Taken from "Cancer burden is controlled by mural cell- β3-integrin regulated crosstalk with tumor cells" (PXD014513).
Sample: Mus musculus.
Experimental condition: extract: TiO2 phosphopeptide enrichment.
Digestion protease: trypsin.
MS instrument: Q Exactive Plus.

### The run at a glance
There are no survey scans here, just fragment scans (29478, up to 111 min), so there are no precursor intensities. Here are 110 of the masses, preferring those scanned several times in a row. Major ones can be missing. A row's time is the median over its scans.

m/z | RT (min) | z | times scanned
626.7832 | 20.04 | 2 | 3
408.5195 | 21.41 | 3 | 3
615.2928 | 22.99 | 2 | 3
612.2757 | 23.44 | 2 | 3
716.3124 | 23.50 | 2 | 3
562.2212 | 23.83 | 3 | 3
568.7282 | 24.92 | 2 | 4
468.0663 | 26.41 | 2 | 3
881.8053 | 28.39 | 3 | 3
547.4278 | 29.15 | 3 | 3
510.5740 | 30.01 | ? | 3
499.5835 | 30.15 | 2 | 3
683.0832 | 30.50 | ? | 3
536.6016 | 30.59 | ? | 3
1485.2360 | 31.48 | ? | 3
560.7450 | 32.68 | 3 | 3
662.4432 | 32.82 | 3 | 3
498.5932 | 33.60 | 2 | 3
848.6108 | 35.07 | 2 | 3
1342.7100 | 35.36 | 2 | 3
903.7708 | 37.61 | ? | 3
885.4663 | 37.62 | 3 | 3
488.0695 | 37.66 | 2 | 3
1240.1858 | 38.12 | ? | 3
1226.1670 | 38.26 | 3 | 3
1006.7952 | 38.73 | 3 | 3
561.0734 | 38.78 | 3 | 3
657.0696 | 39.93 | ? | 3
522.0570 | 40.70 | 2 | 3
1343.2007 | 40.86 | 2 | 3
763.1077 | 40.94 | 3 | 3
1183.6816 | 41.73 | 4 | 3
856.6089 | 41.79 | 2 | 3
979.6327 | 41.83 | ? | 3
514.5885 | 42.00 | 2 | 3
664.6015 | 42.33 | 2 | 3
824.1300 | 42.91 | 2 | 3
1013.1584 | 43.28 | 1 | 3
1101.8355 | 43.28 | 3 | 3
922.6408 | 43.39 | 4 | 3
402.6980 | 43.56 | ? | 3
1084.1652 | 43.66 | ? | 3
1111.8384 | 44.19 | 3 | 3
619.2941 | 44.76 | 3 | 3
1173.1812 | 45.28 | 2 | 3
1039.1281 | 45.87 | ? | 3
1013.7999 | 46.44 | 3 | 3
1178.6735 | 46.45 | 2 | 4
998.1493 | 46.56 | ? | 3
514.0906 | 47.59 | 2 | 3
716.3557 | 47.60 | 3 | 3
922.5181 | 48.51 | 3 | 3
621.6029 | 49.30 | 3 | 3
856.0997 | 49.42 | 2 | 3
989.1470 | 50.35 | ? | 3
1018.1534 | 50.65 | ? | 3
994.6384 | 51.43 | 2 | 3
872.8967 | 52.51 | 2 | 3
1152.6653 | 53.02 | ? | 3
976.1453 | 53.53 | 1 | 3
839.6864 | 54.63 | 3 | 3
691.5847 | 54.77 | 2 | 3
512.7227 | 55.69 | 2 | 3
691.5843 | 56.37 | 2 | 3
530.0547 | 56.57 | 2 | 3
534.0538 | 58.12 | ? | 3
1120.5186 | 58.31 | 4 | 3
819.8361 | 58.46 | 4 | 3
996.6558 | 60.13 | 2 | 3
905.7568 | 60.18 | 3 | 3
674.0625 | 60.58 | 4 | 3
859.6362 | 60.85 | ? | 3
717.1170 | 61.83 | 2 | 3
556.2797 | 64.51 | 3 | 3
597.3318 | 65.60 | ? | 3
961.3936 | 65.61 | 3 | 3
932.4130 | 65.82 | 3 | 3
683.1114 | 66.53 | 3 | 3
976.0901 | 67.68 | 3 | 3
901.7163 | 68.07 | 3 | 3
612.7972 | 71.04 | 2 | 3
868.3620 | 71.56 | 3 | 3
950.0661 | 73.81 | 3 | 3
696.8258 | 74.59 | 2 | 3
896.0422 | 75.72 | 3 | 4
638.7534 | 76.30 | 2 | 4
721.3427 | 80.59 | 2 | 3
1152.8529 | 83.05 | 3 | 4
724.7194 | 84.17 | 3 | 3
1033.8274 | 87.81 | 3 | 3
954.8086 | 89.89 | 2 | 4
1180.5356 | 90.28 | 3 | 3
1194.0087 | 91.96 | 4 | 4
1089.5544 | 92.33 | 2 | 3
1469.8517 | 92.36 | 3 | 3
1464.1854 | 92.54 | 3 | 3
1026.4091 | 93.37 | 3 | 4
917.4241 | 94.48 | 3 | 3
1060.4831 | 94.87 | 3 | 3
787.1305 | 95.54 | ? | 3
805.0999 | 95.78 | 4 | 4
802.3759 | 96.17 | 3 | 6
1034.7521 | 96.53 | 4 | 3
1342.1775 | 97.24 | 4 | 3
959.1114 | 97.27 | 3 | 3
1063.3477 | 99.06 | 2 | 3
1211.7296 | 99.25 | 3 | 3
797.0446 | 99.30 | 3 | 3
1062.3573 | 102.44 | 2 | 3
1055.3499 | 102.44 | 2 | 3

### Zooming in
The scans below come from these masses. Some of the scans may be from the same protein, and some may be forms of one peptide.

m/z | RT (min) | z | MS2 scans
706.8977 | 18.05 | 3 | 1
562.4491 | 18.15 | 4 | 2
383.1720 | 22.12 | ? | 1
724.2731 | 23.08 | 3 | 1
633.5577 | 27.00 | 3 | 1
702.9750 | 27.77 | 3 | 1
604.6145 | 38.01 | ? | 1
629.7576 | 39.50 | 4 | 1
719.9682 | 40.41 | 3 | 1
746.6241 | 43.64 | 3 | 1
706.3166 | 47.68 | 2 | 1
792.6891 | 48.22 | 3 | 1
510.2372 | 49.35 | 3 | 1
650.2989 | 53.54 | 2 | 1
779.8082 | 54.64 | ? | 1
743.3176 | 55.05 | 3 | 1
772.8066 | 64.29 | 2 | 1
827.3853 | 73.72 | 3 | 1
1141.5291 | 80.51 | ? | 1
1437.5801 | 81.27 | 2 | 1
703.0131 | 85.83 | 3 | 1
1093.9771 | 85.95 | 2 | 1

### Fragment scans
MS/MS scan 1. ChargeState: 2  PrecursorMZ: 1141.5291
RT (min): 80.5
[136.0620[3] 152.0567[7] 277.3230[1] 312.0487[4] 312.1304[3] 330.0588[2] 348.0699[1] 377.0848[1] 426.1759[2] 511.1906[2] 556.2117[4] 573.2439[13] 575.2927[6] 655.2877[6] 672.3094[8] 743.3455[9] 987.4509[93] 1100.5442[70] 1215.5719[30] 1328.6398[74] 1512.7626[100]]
Putative peptide: S[Phospho]QNNFVAILDLPEGEHQYK
Reliability: 0.99
Other possibilities: none
Interpreted peaks: 312.13 (b3-H3PO4), 426.18 (b4-H3PO4), 573.24 (b5-H3PO4), 575.29 (y4), 672.31 (b6-H3PO4), 743.35 (b7-H3PO4), 987.45 (y8), 1100.54 (y9), 1215.57 (y10), 1328.64 (y11), 1512.76 (y13)

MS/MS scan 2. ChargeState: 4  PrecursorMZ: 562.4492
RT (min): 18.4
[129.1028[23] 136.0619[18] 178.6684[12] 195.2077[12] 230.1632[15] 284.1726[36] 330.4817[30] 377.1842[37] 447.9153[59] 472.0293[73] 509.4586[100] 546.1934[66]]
Putative peptide: KDDSHS[Phospho]AEDS[Phospho]EDEKDDHK
Reliability: 0.20
Other possibilities: KDDS[Phospho]HSAEDS[Phospho]EDEKDDHK 0.20; KDDS[Phospho]HS[Phospho]AEDSEDEKDDHK 0.15
Interpreted peaks (first sequence): 129.10 (y1-H2O), 284.17 (y2), 377.18 (y6-H2O^2)

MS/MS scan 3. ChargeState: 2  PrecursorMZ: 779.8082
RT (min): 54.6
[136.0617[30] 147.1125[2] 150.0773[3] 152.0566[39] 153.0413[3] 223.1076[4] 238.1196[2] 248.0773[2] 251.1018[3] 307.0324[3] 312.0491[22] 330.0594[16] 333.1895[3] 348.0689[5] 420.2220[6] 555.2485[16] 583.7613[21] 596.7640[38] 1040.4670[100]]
Putative peptide: YSTS[Phospho]PASSDYSWK
Reliability: 0.95
Other possibilities: none
Interpreted peaks: 147.11 (y1), 223.11 (a2), 251.10 (b2), 333.19 (y2), 420.22 (y3), 555.25 (y10-H3PO4^2), 1040.47 (y9)

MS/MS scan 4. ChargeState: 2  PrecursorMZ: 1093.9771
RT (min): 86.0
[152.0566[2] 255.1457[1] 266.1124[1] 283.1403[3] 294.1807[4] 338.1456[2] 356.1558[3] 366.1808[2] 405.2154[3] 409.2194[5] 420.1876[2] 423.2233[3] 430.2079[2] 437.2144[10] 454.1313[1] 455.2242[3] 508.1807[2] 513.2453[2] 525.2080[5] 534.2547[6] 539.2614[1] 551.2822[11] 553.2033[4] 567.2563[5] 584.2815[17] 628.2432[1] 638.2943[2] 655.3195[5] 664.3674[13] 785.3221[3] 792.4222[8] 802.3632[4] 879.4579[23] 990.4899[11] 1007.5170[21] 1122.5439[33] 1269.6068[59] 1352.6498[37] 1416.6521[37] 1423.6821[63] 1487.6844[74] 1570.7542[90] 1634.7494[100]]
Putative peptide: ATS[Phospho]NVFAM[Oxidation]FDQSQIQEFK
Reliability: 0.60
Other possibilities: AT[Phospho]SNVFAM[Oxidation]FDQSQIQEFK 0.35
Interpreted peaks (first sequence): 294.18 (y2), 356.16 (b4-H3PO4), 405.22 (y3-H2O), 423.22 (y3), 454.13 (b4), 455.22 (b5-H3PO4), 525.21 (a5), 534.25 (y4-NH3), 551.28 (y4), 553.20 (b5), 664.37 (y5), 792.42 (y6), 879.46 (y7), 990.49 (y8-NH3), 1007.52 (y8), 1122.54 (y9), 1269.61 (y10), 1352.65 (y11-CH4SO), 1416.65 (y11), 1423.68 (y12-CH4SO), 1487.68 (y12), 1570.75 (y13-CH4SO), 1634.75 (y13)

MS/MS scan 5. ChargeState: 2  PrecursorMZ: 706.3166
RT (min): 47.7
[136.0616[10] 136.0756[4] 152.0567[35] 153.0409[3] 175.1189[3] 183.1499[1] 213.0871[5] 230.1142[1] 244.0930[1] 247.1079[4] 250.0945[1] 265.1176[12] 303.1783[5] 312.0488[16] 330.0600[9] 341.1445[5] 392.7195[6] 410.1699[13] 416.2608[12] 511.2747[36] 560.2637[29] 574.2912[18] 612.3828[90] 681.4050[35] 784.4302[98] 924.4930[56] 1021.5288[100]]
Putative peptide: EYPDQS[Phospho]PVLQR
Reliability: 0.95
Other possibilities: none
Interpreted peaks: 136.08 (imm Y), 175.12 (y1), 213.09 (int PD), 244.09 (int DQ), 265.12 (a2), 303.18 (y2), 341.14 (int PDQ), 416.26 (y3), 511.27 (y9-H3PO4^2), 560.26 (y9^2), 612.38 (y5), 681.41 (y6-H3PO4), 924.49 (y8-H3PO4)

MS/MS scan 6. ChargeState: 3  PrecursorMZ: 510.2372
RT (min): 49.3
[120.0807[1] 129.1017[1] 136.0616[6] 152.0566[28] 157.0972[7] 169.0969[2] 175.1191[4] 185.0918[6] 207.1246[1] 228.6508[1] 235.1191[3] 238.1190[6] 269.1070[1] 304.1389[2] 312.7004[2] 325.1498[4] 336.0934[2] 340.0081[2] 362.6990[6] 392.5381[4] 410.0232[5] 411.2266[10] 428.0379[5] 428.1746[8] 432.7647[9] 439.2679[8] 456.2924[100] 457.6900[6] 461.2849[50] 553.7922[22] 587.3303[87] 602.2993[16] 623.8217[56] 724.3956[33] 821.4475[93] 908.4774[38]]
Putative peptide: SPAS[Phospho]PTSPHMPALR
Reliability: 0.95
Other possibilities: none
Interpreted peaks: 157.10 (a2), 169.10 (int PA), 175.12 (y1), 185.09 (b2), 207.12 (int PH-CO), 228.65 (y4^2), 235.12 (int PH), 238.12 (b3-H2O), 269.11 (int HM), 325.15 (b4-H3PO4), 336.09 (int PAS[Phospho]), 362.70 (y6^2), 411.23 (y7^2), 439.27 (y4-NH3), 456.29 (y4), 553.79 (y10^2), 587.33 (y5), 623.82 (y12-H3PO4^2), 724.40 (y6), 821.45 (y7), 908.48 (y8)

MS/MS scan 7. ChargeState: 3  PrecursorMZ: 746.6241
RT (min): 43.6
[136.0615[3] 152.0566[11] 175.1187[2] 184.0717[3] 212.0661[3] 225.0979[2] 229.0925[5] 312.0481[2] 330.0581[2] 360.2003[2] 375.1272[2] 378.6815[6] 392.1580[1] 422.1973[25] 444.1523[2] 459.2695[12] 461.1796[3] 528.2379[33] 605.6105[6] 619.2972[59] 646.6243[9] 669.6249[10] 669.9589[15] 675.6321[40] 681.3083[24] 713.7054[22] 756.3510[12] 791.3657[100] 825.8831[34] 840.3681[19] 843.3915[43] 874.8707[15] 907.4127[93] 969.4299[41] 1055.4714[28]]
Putative peptide: NNYS[Phospho]PGRFS[Phospho]PDSHC[Carbamidomethyl]VANR
Reliability: 0.99
Other possibilities: none
Interpreted peaks: 175.12 (y1), 212.07 (b2-NH3), 225.10 (int SH), 229.09 (b2), 360.20 (y3), 375.13 (b3-NH3), 378.68 (y6^2), 392.16 (b3), 422.20 (y7^2), 459.27 (y4), 461.18 (b4-H3PO4), 528.24 (y9^2), 619.30 (y5), 756.35 (y6), 791.37 (y14-H3PO4^2), 840.37 (y14^2), 843.39 (y7), 874.87 (y15-H3PO4^2), 1055.47 (y9)

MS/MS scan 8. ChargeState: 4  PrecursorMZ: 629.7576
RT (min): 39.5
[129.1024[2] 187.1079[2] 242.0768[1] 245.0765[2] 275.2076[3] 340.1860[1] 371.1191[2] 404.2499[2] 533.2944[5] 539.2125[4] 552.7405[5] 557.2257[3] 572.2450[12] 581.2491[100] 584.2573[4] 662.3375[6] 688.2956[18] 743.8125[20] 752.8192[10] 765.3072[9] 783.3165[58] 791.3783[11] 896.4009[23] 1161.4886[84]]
Putative peptide: ESDDKPEIEDVGS[Phospho]DEEEEEKK
Reliability: 0.90
Other possibilities: none
Interpreted peaks: 129.10 (y1-H2O), 245.08 (int ED), 275.21 (y2), 340.19 (int PEI), 404.25 (y3), 533.29 (y4), 552.74 (y9-H3PO4^2), 557.23 (b5-H2O), 581.25 (y10-H3PO4^2), 584.26 (int PEIED), 662.34 (y5), 688.30 (y12-H3PO4^2), 752.82 (y13-H3PO4^2), 783.32 (b7-H2O), 791.38 (y6), 896.40 (b8-H2O), 1161.49 (y10-H3PO4)

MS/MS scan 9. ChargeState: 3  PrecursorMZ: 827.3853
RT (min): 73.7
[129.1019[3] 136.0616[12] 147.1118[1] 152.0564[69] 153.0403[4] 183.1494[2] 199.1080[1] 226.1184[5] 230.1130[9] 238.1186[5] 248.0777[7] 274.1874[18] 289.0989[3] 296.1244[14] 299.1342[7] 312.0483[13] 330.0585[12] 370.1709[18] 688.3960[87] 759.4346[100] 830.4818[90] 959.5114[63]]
Putative peptide: S[Phospho]PESSIKIPEEEDEAASVLDVR
Reliability: 0.75
Other possibilities: SPESS[Phospho]IKIPEEEDEAASVLDVR 0.05; SPES[Phospho]SIKIPEEEDEAASVLDVR 0.05
Interpreted peaks (first sequence): 230.11 (int AAS), 274.19 (y2), 296.12 (b3-H3PO4), 688.40 (y6), 759.43 (y7), 830.48 (y8), 959.51 (y9)

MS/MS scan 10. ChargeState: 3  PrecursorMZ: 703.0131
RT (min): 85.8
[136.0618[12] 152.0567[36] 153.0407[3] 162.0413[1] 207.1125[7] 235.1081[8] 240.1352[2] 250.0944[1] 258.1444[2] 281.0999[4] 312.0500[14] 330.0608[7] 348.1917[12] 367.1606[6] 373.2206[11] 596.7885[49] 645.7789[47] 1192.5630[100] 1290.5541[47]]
Putative peptide: SFLVASVLPGPDGNVNS[Phospho]PTR
Reliability: 0.60
Other possibilities: none
Interpreted peaks: 207.11 (a2), 235.11 (b2), 240.14 (int VAS-H2O), 258.14 (int VAS), 348.19 (b3), 367.16 (int PGPD), 373.22 (y3), 596.79 (y12-H3PO4^2), 645.78 (y12^2), 1192.56 (y12-H3PO4), 1290.55 (y12)

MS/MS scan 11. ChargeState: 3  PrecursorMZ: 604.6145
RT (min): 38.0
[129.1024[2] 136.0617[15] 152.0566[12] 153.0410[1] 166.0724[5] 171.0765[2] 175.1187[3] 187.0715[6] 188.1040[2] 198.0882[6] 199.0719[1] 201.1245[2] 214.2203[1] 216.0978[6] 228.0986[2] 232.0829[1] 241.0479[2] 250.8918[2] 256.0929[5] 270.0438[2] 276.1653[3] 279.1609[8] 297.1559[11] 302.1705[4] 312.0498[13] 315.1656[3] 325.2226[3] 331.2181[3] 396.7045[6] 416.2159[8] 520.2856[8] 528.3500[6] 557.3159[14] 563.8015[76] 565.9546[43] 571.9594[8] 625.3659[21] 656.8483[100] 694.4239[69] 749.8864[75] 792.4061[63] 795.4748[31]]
Putative peptide: QSGESVSSAALGT[Phospho]PERR
Reliability: 0.65
Other possibilities: QSGESVSS[Phospho]AALGTPERR 0.25
Interpreted peaks (first sequence): 175.12 (y1), 187.07 (int GE), 188.10 (a2), 198.09 (b2-H2O), 199.07 (b2-NH3), 216.10 (b2), 256.09 (b3-NH3), 279.16 (y4^2), 331.22 (y2), 520.29 (y10-H3PO4^2), 557.32 (y4), 563.80 (y11-H3PO4^2), 571.96 (parent-H3PO4^3), 656.85 (y13-H3PO4^2), 749.89 (y15-H3PO4^2)

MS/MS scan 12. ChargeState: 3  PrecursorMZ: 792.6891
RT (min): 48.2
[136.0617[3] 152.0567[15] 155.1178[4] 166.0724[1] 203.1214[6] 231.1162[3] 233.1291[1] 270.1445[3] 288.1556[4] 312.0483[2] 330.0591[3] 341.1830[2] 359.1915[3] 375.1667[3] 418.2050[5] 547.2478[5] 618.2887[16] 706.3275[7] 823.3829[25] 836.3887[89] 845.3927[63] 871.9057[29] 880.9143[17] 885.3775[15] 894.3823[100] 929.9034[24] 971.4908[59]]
Putative peptide: VMSSLAPYNSSTS[Phospho]PQKAEEGGR
Reliability: 0.60
Other possibilities: VMSSLAPYNSS[Phospho]TSPQKAEEGGR 0.15; VMSSLAPYNS[Phospho]STSPQKAEEGGR 0.10
Interpreted peaks (first sequence): 203.12 (a2), 231.12 (b2), 270.14 (int SSL-H2O), 288.16 (int SSL), 359.19 (int SSLA), 375.17 (int PYN), 418.21 (y4), 547.25 (y5), 618.29 (y6), 845.39 (y16-H3PO4^2), 880.91 (y17-H3PO4^2), 885.38 (y16-H2O^2), 894.38 (y16^2), 929.90 (y17^2), 971.49 (y9)

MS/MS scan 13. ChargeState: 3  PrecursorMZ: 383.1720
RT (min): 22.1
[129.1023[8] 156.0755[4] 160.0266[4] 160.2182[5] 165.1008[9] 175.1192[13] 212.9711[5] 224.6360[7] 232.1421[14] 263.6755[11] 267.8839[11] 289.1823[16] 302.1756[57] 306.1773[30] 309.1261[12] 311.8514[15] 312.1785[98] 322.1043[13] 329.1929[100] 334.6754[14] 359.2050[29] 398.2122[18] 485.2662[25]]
Putative peptide: KRS[Phospho]SLS[Phospho]PGR
Reliability: 0.45
Other possibilities: KRSS[Phospho]LS[Phospho]PGR 0.45
Interpreted peaks (first sequence): 165.10 (y3^2), 175.12 (y1), 232.14 (y2), 329.19 (y3), 398.21 (y4-H3PO4)

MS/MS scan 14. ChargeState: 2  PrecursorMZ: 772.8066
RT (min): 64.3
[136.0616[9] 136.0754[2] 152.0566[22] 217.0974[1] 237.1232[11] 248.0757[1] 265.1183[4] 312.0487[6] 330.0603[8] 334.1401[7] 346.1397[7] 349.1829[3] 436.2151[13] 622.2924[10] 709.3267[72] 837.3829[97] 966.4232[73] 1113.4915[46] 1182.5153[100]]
Putative peptide: TYS[Phospho]FEQSWSSSR
Reliability: 0.99
Other possibilities: none
Interpreted peaks: 136.08 (imm Y), 237.12 (a2), 265.12 (b2), 334.14 (b3-H3PO4), 349.18 (y3), 436.22 (y4), 622.29 (y5), 709.33 (y6), 837.38 (y7), 966.42 (y8), 1113.49 (y9), 1182.52 (y10-H3PO4)

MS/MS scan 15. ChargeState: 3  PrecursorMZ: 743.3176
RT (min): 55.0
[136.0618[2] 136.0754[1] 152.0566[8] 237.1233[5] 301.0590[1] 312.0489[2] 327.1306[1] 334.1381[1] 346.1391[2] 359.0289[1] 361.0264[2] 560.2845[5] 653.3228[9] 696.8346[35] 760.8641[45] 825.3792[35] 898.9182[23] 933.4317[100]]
Putative peptide: TYS[Phospho]FEQSWSSSRPASQSGR
Reliability: 0.85
Other possibilities: none
Interpreted peaks: 136.08 (imm Y), 237.12 (a2), 334.14 (b3-H3PO4), 560.28 (y11^2), 653.32 (y12^2), 696.83 (y13^2), 760.86 (y14^2), 825.38 (y15^2), 898.92 (y16^2), 933.43 (y17-H3PO4^2)

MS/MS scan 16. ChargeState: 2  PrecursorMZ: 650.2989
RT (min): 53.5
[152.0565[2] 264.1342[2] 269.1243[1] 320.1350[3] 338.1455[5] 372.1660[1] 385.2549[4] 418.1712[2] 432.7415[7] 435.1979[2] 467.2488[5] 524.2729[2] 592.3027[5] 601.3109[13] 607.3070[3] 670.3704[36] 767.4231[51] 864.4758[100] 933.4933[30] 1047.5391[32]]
Putative peptide: GPNS[Phospho]PPPGMPLR
Reliability: 0.99
Other possibilities: none
Interpreted peaks: 269.12 (b3), 338.15 (b4-H3PO4), 385.25 (y3), 432.74 (y8^2), 435.20 (b5-H3PO4), 467.25 (y9-H3PO4^2), 524.27 (y10-H3PO4^2), 601.31 (parent-H3PO4^2), 670.37 (y6), 767.42 (y7), 864.48 (y8), 933.49 (y9-H3PO4), 1047.54 (y10-H3PO4)

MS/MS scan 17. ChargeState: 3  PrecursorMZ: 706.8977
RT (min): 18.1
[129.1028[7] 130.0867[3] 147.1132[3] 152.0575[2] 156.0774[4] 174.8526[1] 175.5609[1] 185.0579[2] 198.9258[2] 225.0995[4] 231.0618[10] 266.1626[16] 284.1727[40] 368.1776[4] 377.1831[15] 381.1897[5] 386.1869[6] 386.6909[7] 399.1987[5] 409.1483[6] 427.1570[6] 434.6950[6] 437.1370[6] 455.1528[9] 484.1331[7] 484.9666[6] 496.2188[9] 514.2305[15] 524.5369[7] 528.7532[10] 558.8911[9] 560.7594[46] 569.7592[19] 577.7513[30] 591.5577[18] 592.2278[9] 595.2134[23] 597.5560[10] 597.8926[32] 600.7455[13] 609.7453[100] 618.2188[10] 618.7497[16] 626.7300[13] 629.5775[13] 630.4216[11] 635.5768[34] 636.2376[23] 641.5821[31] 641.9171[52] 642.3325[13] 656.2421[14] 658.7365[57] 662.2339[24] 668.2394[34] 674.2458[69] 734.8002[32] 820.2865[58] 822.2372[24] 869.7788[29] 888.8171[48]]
Putative peptide: DDSHS[Phospho]AEDS[Phospho]EDEKDDHK
Reliability: 0.85
Other possibilities: DDS[Phospho]HSAEDS[Phospho]EDEKDDHK 0.10
Interpreted peaks (first sequence): 129.10 (y1-H2O), 130.09 (y1-NH3), 147.11 (y1), 231.06 (b2), 266.16 (y2-H2O), 284.17 (y2), 377.18 (y6-H2O^2), 381.19 (y3-H2O), 386.19 (y6^2), 399.20 (y3), 427.16 (a4), 434.70 (y7-H2O^2), 437.14 (b4-H2O), 455.15 (b4), 496.22 (y4-H2O), 514.23 (y4), 595.21 (b6-H3PO4), 674.25 (parent-H3PO4^3), 822.24 (b7)

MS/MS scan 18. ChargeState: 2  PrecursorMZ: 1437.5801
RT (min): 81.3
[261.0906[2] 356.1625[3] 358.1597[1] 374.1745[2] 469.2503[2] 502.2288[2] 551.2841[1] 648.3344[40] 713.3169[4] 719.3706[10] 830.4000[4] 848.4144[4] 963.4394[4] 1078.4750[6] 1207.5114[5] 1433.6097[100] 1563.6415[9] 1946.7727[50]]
Putative peptide: EMLLEDVGS[Phospho]EEEPEEDDEAPFQEK
Reliability: 0.90
Other possibilities: none
Interpreted peaks: 261.09 (b2), 356.16 (b3-H2O), 358.16 (int LED), 374.17 (b3), 469.25 (b4-H2O), 502.23 (int PFQE), 551.28 (y4), 648.33 (y5), 713.32 (b6-H2O), 719.37 (y6), 830.40 (b7), 848.41 (y7), 963.44 (y8), 1078.48 (y9), 1207.51 (y10), 1433.61 (y12), 1946.77 (y17-H3PO4)

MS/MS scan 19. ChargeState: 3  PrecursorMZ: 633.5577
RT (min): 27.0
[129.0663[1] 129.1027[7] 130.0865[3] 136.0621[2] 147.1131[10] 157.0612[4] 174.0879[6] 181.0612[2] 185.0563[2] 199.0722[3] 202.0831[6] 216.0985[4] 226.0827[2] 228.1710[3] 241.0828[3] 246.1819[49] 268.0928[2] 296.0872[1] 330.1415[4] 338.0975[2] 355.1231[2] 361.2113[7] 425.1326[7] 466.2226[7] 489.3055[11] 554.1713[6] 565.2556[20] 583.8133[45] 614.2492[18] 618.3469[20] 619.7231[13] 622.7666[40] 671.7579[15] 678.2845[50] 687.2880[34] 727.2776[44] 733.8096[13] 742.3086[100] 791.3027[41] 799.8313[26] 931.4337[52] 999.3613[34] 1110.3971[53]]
Putative peptide: NSQEDS[Phospho]EDS[Phospho]EEKDVK
Reliability: 0.99
Other possibilities: none
Interpreted peaks: 129.10 (y1-H2O), 130.09 (y1-NH3), 147.11 (y1), 174.09 (a2), 185.06 (b2-NH3), 202.08 (b2), 228.17 (y2-H2O), 246.18 (y2), 330.14 (b3), 361.21 (y3), 466.22 (y8-H3PO4^2), 489.31 (y4), 614.25 (y10-H3PO4^2), 618.35 (y5), 671.76 (y11-H3PO4^2), 931.43 (y8-H3PO4)

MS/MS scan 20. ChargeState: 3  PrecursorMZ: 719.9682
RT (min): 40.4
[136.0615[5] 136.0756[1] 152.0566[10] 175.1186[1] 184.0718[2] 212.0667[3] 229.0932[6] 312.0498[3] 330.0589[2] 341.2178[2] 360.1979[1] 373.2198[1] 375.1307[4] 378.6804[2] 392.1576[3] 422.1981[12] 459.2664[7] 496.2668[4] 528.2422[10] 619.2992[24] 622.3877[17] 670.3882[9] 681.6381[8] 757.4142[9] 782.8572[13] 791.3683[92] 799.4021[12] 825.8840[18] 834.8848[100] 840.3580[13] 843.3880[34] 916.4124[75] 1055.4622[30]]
Compared with scan 7, this peptide measures about 79.97 Da lighter. The peaks in common include that scan's y4, y5, y6^2, y7, y7^2, y9, y9^2 and y14^2.
Putative peptide: NNYSPGRFS[Phospho]PDSHC[Carbamidomethyl]VANR
Reliability: 0.99
Other possibilities: none
Interpreted peaks: 136.08 (imm Y), 175.12 (y1), 212.07 (b2-NH3), 229.09 (b2), 360.20 (y3), 375.13 (b3-NH3), 378.68 (y6^2), 392.16 (b3), 422.20 (y7^2), 459.27 (y4), 528.24 (y9^2), 619.30 (y5), 791.37 (y14-H3PO4^2), 834.88 (y15-H3PO4^2), 840.36 (y14^2), 843.39 (y7), 916.41 (y16-H3PO4^2), 1055.46 (y9)

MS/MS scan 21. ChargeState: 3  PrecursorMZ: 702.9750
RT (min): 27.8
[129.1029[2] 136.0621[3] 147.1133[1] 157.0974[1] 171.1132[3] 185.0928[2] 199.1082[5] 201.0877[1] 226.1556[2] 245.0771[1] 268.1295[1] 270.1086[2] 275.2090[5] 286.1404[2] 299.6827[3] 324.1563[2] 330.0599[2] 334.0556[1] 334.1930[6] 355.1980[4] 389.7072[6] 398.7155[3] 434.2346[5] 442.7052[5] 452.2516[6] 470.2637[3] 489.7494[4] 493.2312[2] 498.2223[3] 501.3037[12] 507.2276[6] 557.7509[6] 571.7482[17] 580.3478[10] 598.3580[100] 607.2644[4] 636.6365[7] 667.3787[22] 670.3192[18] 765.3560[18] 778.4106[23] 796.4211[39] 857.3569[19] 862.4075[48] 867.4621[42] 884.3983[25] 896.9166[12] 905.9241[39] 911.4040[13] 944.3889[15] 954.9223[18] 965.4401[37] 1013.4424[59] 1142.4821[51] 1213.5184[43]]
Putative peptide: TPSPKEEDEEAES[Phospho]PPEKK
Reliability: 0.98
Other possibilities: none
Interpreted peaks: 129.10 (y1-H2O), 147.11 (y1), 157.10 (int PS-CO), 171.11 (a2), 185.09 (int PS), 199.11 (b2), 201.09 (int EA), 226.16 (int PK), 245.08 (int ED), 268.13 (b3-H2O), 275.21 (y2), 286.14 (b3), 299.68 (y5^2), 324.16 (int PPE), 334.19 (y6-H3PO4^2), 355.20 (int PKE), 398.72 (y7-H3PO4^2), 434.23 (y8-H3PO4^2), 442.71 (b8^2), 452.25 (int PPEK), 498.22 (b9-H2O^2), 501.30 (y4), 507.23 (b9^2), 571.75 (b10^2), 580.35 (y5-H2O), 598.36 (y5), 607.26 (b11^2), 667.38 (y6-H3PO4), 670.32 (parent-H3PO4^3), 765.36 (y6), 796.42 (y7-H3PO4), 862.41 (y15-H3PO4^2), 867.46 (y8-H3PO4), 884.40 (b8), 905.92 (y16-H3PO4^2), 911.40 (y15^2), 954.92 (y16^2), 965.44 (y8), 1013.44 (b9), 1142.48 (b10), 1213.52 (b11)

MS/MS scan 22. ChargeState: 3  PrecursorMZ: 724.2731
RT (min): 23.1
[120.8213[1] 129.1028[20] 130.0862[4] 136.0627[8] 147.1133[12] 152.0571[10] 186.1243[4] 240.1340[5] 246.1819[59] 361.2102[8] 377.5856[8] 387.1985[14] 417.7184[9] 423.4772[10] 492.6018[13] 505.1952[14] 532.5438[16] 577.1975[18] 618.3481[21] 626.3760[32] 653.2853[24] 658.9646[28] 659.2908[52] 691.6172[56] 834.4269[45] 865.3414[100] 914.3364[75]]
Compared with scan 19, the neutral mass is about 272.15 Da heavier. Recurring here: that scan's y1, y2, y3 and y5.
Putative peptide: SGKNS[Phospho]QEDS[Phospho]EDSEEKDVK
Reliability: 0.60
Other possibilities: S[Phospho]GKNSQEDS[Phospho]EDSEEKDVK 0.15; S[Phospho]GKNS[Phospho]QEDSEDSEEKDVK 0.15
Interpreted peaks (first sequence): 129.10 (y1-H2O), 130.09 (y1-NH3), 147.11 (y1), 186.12 (int GK), 246.18 (y2), 361.21 (y3), 387.20 (b4), 417.72 (y7^2), 618.35 (y5), 691.62 (parent-H3PO4^3), 834.43 (y7), 914.34 (b16-H3PO4^2)

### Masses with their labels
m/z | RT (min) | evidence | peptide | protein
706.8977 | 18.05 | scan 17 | DDSHS[Phospho]AEDS[Phospho]EDEKDDHK (site uncertain) | Nucks1
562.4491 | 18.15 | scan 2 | KDDSHS[Phospho]AEDS[Phospho]EDEKDDHK (only a guess) | Nucks1, if the peptide is right
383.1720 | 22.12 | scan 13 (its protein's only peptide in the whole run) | KRS[Phospho]SLS[Phospho]PGR (site uncertain) | Ddx23 (rests on one peptide)
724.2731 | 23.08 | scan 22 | SGKNS[Phospho]QEDS[Phospho]EDSEEKDVK (site uncertain) | Nucks1
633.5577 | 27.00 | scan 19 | NSQEDS[Phospho]EDS[Phospho]EEKDVK | Nucks1
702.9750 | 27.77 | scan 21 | TPSPKEEDEEAES[Phospho]PPEKK | Nucks1
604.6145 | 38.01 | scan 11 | QSGESVSSAALGT[Phospho]PERR (site uncertain) | Sox5
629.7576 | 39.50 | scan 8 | ESDDKPEIEDVGS[Phospho]DEEEEEKK | Hsp90aa1
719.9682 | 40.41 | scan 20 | NNYSPGRFS[Phospho]PDSHC[Carbamidomethyl]VANR | Pard3
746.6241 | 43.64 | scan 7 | NNYS[Phospho]PGRFS[Phospho]PDSHC[Carbamidomethyl]VANR | Pard3
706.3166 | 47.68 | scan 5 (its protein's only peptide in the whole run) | EYPDQS[Phospho]PVLQR | Ripk1 (rests on one peptide)
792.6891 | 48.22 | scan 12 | VMSSLAPYNSSTS[Phospho]PQKAEEGGR (site uncertain) | Sox5
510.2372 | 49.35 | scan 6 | SPAS[Phospho]PTSPHMPALR | Sox5
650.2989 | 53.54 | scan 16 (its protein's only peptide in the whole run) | GPNS[Phospho]PPPGMPLR | Paat (rests on one peptide)
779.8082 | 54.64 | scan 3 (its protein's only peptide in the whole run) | YSTS[Phospho]PASSDYSWK | Ttc14 (rests on one peptide)
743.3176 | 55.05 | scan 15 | TYS[Phospho]FEQSWSSSRPASQSGR | Pard3
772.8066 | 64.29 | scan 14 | TYS[Phospho]FEQSWSSSR | Pard3
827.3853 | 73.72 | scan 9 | S[Phospho]PESSIKIPEEEDEAASVLDVR (site uncertain) | Rcor1
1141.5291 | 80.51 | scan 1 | S[Phospho]QNNFVAILDLPEGEHQYK | Prkab1
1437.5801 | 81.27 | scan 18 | EMLLEDVGS[Phospho]EEEPEEDDEAPFQEK | Nucks1
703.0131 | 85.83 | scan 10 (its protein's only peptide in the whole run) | SFLVASVLPGPDGNVNS[Phospho]PTR (uncertain) | Pogz, if the peptide is right (rests on one peptide)
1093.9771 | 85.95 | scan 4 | ATS[Phospho]NVFAM[Oxidation]FDQSQIQEFK (site uncertain) | Myl12b (or a close relative)

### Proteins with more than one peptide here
- Scans 6, 11 and 12: 3 peptides of SRY (sex determining region Y)-box 5 (Sox5, B2KFM9). These scans cover residues 97-135 and 408-421 of its 763 residues.
- Scans 7, 14, 15 and 20: 3 peptides of Partitioning defective 3 homolog (Pard3, Q99NH2). These scans cover residues 375-392 and 1170-1188 of its 1333 residues.
- Scans 17, 18, 19, 21 and 22: 5 peptides of Nuclear ubiquitous casein and cyclin-dependent kinase substrate 1 (Nucks1, Q80XU3). These scans cover residues 50-67, 71-87, 105-128 and 202-219 of its 234 residues. Scan 2 may belong here too.